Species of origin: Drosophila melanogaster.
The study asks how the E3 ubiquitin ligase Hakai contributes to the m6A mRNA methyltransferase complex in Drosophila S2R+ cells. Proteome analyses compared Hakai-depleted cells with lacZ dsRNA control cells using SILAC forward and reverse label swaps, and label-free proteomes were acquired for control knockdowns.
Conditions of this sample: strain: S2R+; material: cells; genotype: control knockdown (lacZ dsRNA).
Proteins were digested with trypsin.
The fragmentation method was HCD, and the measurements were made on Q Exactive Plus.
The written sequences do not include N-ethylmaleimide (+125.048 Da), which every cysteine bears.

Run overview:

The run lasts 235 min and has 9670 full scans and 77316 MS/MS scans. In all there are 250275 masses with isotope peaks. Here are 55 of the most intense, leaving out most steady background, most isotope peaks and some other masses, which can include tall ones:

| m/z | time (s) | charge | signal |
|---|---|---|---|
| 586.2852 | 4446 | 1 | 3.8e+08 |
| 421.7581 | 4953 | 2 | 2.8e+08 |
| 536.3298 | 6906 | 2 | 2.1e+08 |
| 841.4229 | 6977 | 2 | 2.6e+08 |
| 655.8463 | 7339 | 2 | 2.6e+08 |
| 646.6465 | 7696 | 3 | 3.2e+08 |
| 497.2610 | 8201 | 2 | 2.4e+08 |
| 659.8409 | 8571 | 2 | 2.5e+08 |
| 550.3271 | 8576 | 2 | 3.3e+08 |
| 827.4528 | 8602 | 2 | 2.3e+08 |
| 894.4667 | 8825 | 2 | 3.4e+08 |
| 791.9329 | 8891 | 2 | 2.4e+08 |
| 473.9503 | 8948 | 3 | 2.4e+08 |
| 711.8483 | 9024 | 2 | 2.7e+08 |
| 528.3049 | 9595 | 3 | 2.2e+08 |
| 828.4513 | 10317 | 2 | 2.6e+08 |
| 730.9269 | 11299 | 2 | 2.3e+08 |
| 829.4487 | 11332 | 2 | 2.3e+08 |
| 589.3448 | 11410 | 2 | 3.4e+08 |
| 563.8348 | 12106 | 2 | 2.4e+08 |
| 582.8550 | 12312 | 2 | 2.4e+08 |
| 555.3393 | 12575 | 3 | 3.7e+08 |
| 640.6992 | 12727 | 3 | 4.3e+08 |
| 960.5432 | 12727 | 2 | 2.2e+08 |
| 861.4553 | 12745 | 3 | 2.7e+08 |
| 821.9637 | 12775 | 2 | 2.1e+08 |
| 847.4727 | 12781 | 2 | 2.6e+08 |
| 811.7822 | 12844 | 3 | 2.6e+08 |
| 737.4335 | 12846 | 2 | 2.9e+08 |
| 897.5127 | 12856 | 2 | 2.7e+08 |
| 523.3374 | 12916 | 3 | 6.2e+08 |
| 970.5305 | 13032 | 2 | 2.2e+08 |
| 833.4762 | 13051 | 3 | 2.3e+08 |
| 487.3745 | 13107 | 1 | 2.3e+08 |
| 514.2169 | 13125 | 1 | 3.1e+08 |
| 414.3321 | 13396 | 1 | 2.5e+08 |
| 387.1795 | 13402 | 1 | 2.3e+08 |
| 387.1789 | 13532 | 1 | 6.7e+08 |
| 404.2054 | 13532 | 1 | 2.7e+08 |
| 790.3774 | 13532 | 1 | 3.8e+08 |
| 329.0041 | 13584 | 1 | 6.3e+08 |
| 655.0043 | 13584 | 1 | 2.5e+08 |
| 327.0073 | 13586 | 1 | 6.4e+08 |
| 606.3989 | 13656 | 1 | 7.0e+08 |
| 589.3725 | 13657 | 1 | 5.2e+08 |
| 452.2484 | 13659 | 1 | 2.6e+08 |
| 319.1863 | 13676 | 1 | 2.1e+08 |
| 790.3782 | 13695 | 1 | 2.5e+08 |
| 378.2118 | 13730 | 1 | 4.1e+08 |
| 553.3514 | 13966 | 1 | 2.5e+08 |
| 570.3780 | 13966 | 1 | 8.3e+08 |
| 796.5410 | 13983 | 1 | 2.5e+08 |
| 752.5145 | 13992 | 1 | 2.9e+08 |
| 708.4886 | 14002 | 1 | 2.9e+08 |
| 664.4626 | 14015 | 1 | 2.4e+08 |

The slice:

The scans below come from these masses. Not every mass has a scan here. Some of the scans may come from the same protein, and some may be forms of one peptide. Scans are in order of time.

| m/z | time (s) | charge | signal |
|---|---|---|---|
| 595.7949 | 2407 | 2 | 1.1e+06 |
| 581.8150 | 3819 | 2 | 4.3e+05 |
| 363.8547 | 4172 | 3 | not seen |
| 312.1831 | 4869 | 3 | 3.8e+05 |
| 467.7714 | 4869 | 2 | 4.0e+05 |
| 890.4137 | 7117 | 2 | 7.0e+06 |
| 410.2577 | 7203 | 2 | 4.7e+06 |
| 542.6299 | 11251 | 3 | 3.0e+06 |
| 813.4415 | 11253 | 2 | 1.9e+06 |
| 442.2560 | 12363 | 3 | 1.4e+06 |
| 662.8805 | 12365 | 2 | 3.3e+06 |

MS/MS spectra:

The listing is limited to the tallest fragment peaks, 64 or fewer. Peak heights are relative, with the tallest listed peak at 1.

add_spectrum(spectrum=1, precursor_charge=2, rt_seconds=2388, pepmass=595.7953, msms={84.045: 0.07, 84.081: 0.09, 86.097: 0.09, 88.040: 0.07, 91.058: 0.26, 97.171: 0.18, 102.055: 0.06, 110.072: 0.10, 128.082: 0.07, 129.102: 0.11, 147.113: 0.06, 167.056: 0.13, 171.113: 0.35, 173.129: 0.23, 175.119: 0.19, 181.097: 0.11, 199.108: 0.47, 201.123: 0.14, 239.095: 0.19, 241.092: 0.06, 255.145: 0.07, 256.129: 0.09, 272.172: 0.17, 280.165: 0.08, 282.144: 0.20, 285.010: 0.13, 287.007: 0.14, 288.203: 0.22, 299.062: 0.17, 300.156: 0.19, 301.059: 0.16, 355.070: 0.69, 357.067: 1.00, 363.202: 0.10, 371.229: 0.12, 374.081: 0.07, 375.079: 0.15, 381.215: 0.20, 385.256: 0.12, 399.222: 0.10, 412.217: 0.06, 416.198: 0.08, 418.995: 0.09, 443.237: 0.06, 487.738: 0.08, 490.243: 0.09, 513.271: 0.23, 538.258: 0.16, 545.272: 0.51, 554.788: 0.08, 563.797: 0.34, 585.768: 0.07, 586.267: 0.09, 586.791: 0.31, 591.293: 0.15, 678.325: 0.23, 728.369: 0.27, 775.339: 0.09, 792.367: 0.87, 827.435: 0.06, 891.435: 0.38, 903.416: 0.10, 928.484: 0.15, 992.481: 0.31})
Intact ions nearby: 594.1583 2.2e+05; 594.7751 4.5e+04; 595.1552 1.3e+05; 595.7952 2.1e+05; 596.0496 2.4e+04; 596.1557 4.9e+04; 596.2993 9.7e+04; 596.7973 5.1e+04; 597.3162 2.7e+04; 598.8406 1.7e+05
Peak identities: a2 (171.113), internal TV-CO (173.129), y1 (175.119), b2-H2O (181.097), b2 (199.108), internal TV (201.123), y2-NH3 (255.145), y2 (272.172), b3-H2O (282.144), b3 (300.156), a4 (371.229), b4-H2O (381.215), b4 (399.222), internal PTVN (412.217), y9-H2O(2+) (487.738), y4 (490.243), b5 (513.271), y10(2+) (545.272), prec-CH4SO(2+) (563.797), prec-H2O(2+) (586.791), y5 (591.293), y6 (678.325), y7-CH4SO (728.369), y7-NH3 (775.339), y7 (792.367), y8-CH4SO (827.435), y8 (891.435), y9-CH4SO (928.484), y9 (992.481)
Sequence: TPTVNSTAM(+15.99)PR
ID confidence: 0.99
Alternative assignments: none
Source protein: E3 ubiquitin-protein ligase HRD1 (sip3, Q95SP2)

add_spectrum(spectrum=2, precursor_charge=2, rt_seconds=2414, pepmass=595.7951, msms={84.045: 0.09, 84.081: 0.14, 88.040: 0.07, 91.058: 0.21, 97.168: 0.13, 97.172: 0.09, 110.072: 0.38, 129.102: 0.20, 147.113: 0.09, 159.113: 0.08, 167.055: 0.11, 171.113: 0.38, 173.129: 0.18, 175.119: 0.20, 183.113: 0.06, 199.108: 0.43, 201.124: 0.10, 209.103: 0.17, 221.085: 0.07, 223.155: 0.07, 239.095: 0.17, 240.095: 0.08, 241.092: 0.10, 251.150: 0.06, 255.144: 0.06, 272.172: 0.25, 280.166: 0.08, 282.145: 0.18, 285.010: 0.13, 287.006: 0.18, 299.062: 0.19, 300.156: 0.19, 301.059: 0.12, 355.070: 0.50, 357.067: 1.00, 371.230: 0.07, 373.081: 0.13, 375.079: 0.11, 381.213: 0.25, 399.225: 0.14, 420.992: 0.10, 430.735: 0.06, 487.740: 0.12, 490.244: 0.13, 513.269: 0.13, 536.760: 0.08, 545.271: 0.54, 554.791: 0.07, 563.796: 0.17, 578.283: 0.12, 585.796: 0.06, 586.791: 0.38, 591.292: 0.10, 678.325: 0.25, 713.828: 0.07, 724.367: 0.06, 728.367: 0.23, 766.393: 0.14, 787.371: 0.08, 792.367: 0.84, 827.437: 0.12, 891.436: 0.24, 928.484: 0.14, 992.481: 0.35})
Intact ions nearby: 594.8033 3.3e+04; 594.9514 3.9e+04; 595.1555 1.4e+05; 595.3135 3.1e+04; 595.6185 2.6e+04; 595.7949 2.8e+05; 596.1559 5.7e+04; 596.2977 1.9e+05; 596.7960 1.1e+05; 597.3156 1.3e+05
Same precursor as scan 1 and at about the same time. Recurring here: that scan's y2, y4, y5, y6, y7, y8, y9 and y10(2+).
Peak identities: a2 (171.113), internal TV-CO (173.129), y1 (175.119), internal TV-H2O (183.113), b2 (199.108), internal TV (201.124), y2-NH3 (255.144), y2 (272.172), b3-H2O (282.145), b3 (300.156), a4 (371.230), b4-H2O (381.213), b4 (399.225), y9-H2O(2+) (487.740), y4 (490.244), b5 (513.269), y10-NH3(2+) (536.760), y10(2+) (545.271), prec-CH4SO(2+) (563.796), prec-H2O(2+) (586.791), y5 (591.292), y6 (678.325), y7-CH4SO (728.367), y7 (792.367), y8-CH4SO (827.437), y8 (891.436), y9-CH4SO (928.484), y9 (992.481)
Sequence: TPTVNSTAM(+15.99)PR
ID confidence: 0.99
Alternative assignments: none
Source protein: E3 ubiquitin-protein ligase HRD1 (sip3, Q95SP2)

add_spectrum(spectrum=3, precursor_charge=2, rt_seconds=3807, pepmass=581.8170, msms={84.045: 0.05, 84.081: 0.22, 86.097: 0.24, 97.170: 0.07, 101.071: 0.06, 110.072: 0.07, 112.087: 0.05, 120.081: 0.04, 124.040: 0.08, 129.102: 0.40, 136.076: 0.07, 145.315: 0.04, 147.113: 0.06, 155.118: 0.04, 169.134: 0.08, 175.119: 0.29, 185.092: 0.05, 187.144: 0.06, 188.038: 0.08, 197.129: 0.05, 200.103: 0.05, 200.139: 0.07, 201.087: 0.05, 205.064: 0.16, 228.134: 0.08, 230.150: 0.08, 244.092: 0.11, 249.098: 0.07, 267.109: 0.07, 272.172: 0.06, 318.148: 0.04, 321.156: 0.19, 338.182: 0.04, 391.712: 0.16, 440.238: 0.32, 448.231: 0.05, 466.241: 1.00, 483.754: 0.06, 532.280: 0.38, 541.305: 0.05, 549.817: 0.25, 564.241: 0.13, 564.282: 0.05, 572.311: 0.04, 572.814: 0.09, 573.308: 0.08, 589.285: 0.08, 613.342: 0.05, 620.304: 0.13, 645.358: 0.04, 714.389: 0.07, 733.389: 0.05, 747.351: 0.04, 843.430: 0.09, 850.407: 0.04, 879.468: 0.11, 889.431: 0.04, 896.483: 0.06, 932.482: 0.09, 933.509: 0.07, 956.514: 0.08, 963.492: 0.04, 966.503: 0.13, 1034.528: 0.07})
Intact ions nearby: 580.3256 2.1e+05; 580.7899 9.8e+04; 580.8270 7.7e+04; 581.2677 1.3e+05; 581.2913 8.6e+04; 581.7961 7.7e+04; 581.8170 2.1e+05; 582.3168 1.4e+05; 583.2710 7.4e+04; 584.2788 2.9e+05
Peak identities: immonium E-H2O (84.045), immonium L/I (86.097), immonium H (110.072), immonium R-NH3 (112.087), a2 (169.134), y1 (175.119), b2 (197.129), y6(2+) (391.712), y7(2+) (440.238), y8(2+) (483.754), y9(2+) (532.280), prec-H2O(2+) (572.814), y5 (645.358), y7 (879.468), y8 (966.503)
Sequence: VPSPHEELVR
ID confidence: 0.90
Alternative assignments: none
Source protein: Symplekin (Sym, Q8MSU4)

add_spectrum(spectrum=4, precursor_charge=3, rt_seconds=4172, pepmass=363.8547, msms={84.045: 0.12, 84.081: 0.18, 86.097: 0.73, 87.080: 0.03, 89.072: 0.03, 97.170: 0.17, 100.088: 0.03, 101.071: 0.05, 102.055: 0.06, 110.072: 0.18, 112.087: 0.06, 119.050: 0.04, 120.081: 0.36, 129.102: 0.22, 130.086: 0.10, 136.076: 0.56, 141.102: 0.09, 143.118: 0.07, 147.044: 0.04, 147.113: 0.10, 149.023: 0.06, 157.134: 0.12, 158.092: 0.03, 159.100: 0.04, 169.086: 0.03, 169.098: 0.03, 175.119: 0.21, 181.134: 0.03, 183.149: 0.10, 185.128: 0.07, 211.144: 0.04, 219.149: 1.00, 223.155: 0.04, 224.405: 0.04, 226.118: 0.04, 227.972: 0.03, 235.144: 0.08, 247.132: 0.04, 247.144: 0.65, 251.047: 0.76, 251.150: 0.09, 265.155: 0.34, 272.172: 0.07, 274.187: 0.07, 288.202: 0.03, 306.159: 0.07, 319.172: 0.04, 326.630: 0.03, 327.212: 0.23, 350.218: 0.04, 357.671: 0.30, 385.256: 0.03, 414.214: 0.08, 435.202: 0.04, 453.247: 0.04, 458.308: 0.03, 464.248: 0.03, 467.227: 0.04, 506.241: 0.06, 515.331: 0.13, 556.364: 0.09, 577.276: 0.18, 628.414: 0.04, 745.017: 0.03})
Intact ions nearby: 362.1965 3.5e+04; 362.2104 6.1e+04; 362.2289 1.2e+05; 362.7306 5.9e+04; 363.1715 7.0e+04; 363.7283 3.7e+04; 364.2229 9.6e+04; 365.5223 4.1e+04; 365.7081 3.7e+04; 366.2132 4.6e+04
Peak identities: immonium E-H2O (84.045), immonium L/I (86.097), immonium E (102.055), immonium H (110.072), immonium R-NH3 (112.087), immonium Y (136.076), y1-NH3 (158.092), y1 (175.119), a2 (235.144), y2 (306.159), internal VLH (350.218), y6(2+) (357.671), y7(2+) (414.214), y3 (435.202), y4 (506.241), y5 (577.276)
Sequence: YVLHAAEMR
ID confidence: 0.99
Alternative assignments: none
Source protein: E3 ubiquitin-protein ligase HRD1 (sip3, Q95SP2)

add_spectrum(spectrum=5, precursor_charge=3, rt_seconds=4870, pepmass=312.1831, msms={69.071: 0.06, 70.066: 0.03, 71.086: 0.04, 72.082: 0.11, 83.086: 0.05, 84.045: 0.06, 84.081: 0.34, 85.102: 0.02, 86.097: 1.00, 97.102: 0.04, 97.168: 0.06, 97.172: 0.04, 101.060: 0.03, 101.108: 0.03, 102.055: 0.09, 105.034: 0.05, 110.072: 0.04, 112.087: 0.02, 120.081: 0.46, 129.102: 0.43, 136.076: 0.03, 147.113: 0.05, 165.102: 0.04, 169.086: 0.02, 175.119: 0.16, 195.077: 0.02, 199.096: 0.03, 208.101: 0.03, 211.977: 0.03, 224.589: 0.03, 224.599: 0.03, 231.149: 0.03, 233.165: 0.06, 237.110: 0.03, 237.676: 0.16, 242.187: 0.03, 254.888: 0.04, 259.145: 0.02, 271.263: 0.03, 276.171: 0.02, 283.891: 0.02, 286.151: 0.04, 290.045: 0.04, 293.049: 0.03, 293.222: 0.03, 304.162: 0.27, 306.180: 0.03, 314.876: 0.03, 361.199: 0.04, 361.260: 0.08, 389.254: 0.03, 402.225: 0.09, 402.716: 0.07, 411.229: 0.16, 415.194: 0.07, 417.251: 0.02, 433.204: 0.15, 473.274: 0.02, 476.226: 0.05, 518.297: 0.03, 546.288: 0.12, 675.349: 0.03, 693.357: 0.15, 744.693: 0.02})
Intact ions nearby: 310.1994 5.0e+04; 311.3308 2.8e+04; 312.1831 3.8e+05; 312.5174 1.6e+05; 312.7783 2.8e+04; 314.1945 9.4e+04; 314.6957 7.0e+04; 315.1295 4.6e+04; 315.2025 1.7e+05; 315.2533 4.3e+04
Peak identities: immonium E-H2O (84.045), immonium K-NH3 (84.081), immonium L/I (86.097), immonium K (101.108), immonium E (102.055), immonium R-NH3 (112.087), immonium F (120.081), y1 (175.119), y3-H2O(2+) (208.101), b2 (242.187), internal KF (276.171), y2-H2O (286.151), y2 (304.162), prec-H2O(3+) (306.180), a3 (361.260), b3 (389.254), y6-H2O(2+) (402.225), y6-NH3(2+) (402.716), y6(2+) (411.229), y3-H2O (415.194), y3 (433.204), internal KFLE (518.297), y4 (546.288), y5-H2O (675.349), y5 (693.357)
Sequence: LKFLEER
ID confidence: 0.98
Alternative assignments: none
Source protein: E3 ubiquitin-protein ligase HRD1 (sip3, Q95SP2)

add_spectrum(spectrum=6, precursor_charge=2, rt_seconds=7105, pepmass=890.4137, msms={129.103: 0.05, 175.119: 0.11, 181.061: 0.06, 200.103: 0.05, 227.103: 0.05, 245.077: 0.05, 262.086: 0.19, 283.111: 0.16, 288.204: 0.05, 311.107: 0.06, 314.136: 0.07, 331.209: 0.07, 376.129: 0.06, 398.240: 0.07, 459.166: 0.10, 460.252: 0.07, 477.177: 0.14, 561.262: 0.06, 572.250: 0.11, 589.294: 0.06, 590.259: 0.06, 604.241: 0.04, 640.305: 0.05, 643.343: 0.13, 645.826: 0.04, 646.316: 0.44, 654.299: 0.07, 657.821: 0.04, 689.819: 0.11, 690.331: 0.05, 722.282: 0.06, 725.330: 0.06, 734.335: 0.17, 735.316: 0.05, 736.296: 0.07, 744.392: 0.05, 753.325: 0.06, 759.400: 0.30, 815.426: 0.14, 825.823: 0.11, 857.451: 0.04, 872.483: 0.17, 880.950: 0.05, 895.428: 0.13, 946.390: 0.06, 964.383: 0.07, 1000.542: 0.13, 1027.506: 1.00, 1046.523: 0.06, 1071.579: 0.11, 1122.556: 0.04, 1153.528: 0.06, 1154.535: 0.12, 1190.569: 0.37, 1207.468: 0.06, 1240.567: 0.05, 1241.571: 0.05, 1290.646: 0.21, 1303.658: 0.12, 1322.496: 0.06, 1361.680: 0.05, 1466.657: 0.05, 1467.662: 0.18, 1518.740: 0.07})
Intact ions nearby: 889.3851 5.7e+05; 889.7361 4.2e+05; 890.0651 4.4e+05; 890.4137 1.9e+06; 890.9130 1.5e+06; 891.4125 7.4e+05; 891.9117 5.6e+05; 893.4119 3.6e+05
Peak identities: y1 (175.119), internal PE (227.103), b2 (262.086), y2 (288.204), b3 (376.129), b4-H2O (459.166), b4 (477.177), b5-H2O (572.250), b5 (590.259), y5 (643.343), a6 (725.330), b6-H2O (735.316), b6-NH3 (736.296), y6 (744.392), b6 (753.325), y7 (815.426), y9 (1027.506), y10 (1190.569), y11 (1303.658), y13 (1518.740)
Sequence: NM(+15.99)NTLYPDATPEELR
ID confidence: 0.99
Alternative assignments: none
Source protein: E3 ubiquitin-protein ligase HRD1 (sip3, Q95SP2)

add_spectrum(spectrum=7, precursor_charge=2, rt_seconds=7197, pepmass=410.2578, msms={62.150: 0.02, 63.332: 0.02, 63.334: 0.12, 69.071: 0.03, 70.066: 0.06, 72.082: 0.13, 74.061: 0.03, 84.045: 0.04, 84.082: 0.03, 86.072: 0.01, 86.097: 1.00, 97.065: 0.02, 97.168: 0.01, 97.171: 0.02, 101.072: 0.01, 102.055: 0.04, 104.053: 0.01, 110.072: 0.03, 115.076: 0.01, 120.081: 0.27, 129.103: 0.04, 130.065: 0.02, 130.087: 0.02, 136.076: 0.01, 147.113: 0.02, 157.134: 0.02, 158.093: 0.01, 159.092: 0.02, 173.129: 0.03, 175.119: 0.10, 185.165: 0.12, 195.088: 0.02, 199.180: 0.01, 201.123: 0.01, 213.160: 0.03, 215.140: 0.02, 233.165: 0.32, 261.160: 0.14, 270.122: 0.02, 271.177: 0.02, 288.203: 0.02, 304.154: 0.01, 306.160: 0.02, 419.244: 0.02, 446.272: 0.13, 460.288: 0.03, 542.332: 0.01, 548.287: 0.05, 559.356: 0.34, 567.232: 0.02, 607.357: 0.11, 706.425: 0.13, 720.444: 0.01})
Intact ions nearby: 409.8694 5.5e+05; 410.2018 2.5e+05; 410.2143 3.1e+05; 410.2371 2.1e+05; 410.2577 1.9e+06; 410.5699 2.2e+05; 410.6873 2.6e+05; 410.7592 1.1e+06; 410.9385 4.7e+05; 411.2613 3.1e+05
Peak identities: immonium T (74.061), immonium L/I (86.097), immonium F (120.081), y1-NH3 (158.093), y1 (175.119), internal TL (215.140), a2 (233.165), b2 (261.160), y2-NH3 (271.177), y2 (288.203), y4 (446.272), y5-NH3 (542.332), y5 (559.356), y6 (706.425)
Sequence: IFLGTLR
ID confidence: 0.85
Alternative assignments: none
Source protein: E3 ubiquitin-protein ligase HRD1 (sip3, Q95SP2)

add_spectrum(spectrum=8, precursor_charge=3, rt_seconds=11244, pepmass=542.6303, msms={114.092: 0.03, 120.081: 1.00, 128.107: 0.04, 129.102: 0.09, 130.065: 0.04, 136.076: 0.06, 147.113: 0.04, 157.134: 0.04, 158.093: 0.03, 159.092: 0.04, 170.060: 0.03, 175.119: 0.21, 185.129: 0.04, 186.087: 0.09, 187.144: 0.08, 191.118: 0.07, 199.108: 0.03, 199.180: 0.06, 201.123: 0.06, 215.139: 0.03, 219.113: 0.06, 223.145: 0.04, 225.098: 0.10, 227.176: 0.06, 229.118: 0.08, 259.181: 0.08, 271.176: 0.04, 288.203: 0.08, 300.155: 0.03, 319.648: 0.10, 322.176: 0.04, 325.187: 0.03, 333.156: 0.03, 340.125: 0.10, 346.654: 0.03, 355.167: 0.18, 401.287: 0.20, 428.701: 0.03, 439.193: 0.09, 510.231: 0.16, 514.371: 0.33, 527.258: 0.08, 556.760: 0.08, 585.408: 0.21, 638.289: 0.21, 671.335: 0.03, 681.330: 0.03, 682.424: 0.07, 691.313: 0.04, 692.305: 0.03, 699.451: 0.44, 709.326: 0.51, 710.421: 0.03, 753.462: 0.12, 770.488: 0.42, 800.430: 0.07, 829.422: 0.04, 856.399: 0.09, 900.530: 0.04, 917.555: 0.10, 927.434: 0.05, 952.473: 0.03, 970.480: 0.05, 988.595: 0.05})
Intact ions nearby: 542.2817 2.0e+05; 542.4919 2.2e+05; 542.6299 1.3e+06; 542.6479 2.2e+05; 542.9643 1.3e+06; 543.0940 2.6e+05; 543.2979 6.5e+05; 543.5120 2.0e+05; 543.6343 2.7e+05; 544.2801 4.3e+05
Peak identities: immonium F (120.081), internal AL-CO (157.134), y1-NH3 (158.093), y1 (175.119), internal AL (185.129), internal AN (186.087), internal AF-CO (191.118), internal LL-CO (199.180), internal AF (219.113), b2 (225.098), internal LL (227.176), y2-NH3 (271.176), y2 (288.203), b6(2+) (319.648), internal FAN (333.156), b3 (340.125), b7-NH3(2+) (346.654), b7(2+) (355.167), y3 (401.287), b8(2+) (428.701), b4 (439.193), b5 (510.231), y4 (514.371), b11(2+) (556.760), y5 (585.408), b6 (638.289), a7 (681.330), y6-NH3 (682.424), b7-H2O (691.313), b7-NH3 (692.305), y6 (699.451), b7 (709.326), y7-NH3 (753.462), y7 (770.488), b8 (856.399), y8-NH3 (900.530), y8 (917.555), b9 (927.434), y9 (988.595)
Sequence: SHDVAQAFANALLLR
ID confidence: 0.99
Alternative assignments: none
Source protein: Serine/threonine-protein kinase Smg1 (nonC, Q70PP2)

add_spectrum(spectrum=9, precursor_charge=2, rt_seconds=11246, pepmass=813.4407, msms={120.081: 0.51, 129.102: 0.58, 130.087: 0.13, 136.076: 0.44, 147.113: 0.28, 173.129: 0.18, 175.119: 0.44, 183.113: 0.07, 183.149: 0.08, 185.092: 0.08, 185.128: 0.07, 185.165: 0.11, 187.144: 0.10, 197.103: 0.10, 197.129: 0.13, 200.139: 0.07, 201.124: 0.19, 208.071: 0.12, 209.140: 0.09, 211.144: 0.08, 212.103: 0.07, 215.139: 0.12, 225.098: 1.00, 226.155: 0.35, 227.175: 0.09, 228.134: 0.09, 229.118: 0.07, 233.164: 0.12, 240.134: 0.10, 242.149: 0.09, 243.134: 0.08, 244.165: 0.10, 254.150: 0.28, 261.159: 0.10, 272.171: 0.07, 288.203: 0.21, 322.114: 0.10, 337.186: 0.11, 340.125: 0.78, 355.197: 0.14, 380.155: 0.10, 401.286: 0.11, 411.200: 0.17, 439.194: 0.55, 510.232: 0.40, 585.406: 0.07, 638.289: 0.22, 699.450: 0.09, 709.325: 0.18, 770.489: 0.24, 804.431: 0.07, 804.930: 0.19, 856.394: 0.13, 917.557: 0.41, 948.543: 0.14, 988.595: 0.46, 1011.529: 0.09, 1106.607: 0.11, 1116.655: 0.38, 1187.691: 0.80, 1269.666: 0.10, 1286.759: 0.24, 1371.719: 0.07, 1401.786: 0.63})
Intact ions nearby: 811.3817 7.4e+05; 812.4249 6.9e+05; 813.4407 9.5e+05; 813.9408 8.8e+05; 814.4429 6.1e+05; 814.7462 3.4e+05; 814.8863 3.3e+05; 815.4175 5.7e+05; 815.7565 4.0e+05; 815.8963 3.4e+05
Same neutral mass as scan 8, in a different charge state and at about the same time. Shared peaks include scan 8's y1, y2, y3, y5, y6, y7, y8 and y9.
Peak identities: immonium F (120.081), y1 (175.119), internal AL (185.128), a2 (197.103), b2 (225.098), internal LL (227.175), y2 (288.203), b3-H2O (322.114), b3 (340.125), y3 (401.286), a4 (411.200), b4 (439.194), b5 (510.232), y5 (585.406), b6 (638.289), y6 (699.450), b7 (709.325), y7 (770.489), prec-H2O(2+) (804.431), prec-NH3(2+) (804.930), b8 (856.394), y8 (917.557), y9 (988.595), y10 (1116.655), y11 (1187.691), y12 (1286.759), y13 (1401.786)
Sequence: SHDVAQAFANALLLR
ID confidence: 0.99
Alternative assignments: none
Source protein: Serine/threonine-protein kinase Smg1 (nonC, Q70PP2)

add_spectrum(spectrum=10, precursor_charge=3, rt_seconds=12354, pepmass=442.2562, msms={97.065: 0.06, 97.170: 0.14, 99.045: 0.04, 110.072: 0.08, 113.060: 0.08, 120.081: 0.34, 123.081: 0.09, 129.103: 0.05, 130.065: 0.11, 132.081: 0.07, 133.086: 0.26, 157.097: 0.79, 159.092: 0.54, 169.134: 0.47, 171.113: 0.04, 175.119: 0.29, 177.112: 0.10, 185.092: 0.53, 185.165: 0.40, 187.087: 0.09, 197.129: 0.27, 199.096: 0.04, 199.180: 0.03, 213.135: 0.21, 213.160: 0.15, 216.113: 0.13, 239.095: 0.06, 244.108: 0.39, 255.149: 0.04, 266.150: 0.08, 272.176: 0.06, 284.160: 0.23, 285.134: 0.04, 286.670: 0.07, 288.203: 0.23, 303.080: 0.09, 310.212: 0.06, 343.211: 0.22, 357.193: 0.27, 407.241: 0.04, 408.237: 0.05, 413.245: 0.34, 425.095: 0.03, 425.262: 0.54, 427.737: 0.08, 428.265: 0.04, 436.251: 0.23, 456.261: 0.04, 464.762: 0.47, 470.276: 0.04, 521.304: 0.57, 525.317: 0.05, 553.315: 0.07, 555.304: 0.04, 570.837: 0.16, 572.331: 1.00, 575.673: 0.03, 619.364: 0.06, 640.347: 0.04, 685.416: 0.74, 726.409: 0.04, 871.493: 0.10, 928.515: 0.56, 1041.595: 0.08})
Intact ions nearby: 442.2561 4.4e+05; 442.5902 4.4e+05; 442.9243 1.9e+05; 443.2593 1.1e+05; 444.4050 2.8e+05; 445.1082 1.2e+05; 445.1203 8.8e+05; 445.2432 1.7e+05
Peak identities: immonium H (110.072), immonium F (120.081), a2 (157.097), immonium W (159.092), internal PV-CO (169.134), internal LG (171.113), y1 (175.119), b2 (185.092), internal VL-CO (185.165), internal PV (197.129), y3(2+) (213.135), internal VL (213.160), internal GW-CO (216.113), internal GW (244.108), b3-H2O (266.150), b3 (284.160), internal FH (285.134), y4(2+) (286.670), y2 (288.203), internal PVL (310.212), y5(2+) (343.211), internal LGW (357.193), y3-NH3 (408.237), y10(3+) (413.245), y3 (425.262), y6-NH3(2+) (427.737), y6(2+) (436.251), internal VLGW (456.261), y7(2+) (464.762), internal LGWL (470.276), y8(2+) (521.304), internal PVLGW (553.315), y4-NH3 (555.304), y9(2+) (570.837), y4 (572.331), y10(2+) (619.364), b6 (640.347), y5 (685.416), y6 (871.493), y7 (928.515), y8 (1041.595)
Sequence: SPVLGWLFHIR
ID confidence: 0.99
Alternative assignments: none
Source protein: E3 ubiquitin-protein ligase HRD1 (sip3, Q95SP2)

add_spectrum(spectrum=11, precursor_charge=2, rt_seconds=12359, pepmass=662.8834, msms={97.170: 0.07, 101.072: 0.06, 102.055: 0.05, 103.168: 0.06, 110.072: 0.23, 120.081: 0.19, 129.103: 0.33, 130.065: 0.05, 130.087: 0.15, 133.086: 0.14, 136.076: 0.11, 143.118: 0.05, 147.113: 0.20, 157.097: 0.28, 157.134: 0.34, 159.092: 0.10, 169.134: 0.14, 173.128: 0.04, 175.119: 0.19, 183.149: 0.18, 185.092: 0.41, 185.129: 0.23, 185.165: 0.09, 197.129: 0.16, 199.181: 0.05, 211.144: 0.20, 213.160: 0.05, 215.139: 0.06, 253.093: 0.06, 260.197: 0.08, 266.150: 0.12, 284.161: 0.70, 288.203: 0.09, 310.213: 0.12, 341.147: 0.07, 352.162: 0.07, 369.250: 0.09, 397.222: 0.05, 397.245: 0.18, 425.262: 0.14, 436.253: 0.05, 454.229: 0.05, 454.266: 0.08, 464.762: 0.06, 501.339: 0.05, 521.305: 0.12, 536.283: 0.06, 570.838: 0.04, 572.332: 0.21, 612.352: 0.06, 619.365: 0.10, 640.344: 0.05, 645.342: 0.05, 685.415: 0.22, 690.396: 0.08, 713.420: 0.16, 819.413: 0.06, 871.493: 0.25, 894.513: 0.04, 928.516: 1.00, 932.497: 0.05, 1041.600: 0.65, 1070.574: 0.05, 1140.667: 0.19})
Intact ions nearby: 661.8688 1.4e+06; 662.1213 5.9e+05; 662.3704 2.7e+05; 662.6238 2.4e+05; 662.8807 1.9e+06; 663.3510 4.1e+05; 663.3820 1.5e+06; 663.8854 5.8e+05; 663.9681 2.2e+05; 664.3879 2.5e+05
Same neutral mass as scan 10, at another charge and at about the same time. Recurring here: scan 10's y6, y6(2+), y7, y7(2+), y8, y8(2+), y9(2+) and y10(2+).
Peak identities: immonium H (110.072), immonium F (120.081), a2 (157.097), immonium W (159.092), internal PV-CO (169.134), y1 (175.119), b2 (185.092), internal VL-CO (185.165), internal PV (197.129), internal VL (213.160), b3-H2O (266.150), b3 (284.161), y2 (288.203), internal PVL (310.213), a4 (369.250), b4 (397.245), y3 (425.262), y6(2+) (436.253), b5 (454.266), y7(2+) (464.762), y8(2+) (521.305), y9(2+) (570.838), y4 (572.332), a6 (612.352), y10(2+) (619.365), b6 (640.344), y5 (685.415), y6 (871.493), y7 (928.516), y8 (1041.600), y9 (1140.667)
Sequence: SPVLGWLFHIR
ID confidence: 0.90
Alternative assignments: none
Source protein: E3 ubiquitin-protein ligase HRD1 (sip3, Q95SP2)

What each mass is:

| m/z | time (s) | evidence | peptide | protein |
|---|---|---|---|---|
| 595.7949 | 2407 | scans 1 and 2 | TPTVNSTAM(+15.99)PR | sip3 |
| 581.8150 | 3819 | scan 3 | VPSPHEELVR | Sym |
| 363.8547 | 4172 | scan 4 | YVLHAAEMR | sip3 |
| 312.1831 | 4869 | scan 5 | LKFLEER | sip3 |
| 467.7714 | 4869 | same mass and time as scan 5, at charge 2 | LKFLEER | sip3 |
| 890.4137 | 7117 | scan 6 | NM(+15.99)NTLYPDATPEELR | sip3 |
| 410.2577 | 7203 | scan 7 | IFLGTLR | sip3 |
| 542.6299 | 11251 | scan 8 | SHDVAQAFANALLLR | nonC |
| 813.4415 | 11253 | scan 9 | SHDVAQAFANALLLR | nonC |
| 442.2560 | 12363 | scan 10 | SPVLGWLFHIR | sip3 |
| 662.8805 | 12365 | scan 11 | SPVLGWLFHIR | sip3 |

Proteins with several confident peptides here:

- Scans 1, 2, 4, 5, 6, 7, 10 and 11: 6 peptides of E3 ubiquitin-protein ligase HRD1 (sip3, Q95SP2). These scans cover residues 62-68, 128-138, 190-198, 269-283, 334-344 and 607-613 of its 626 residues.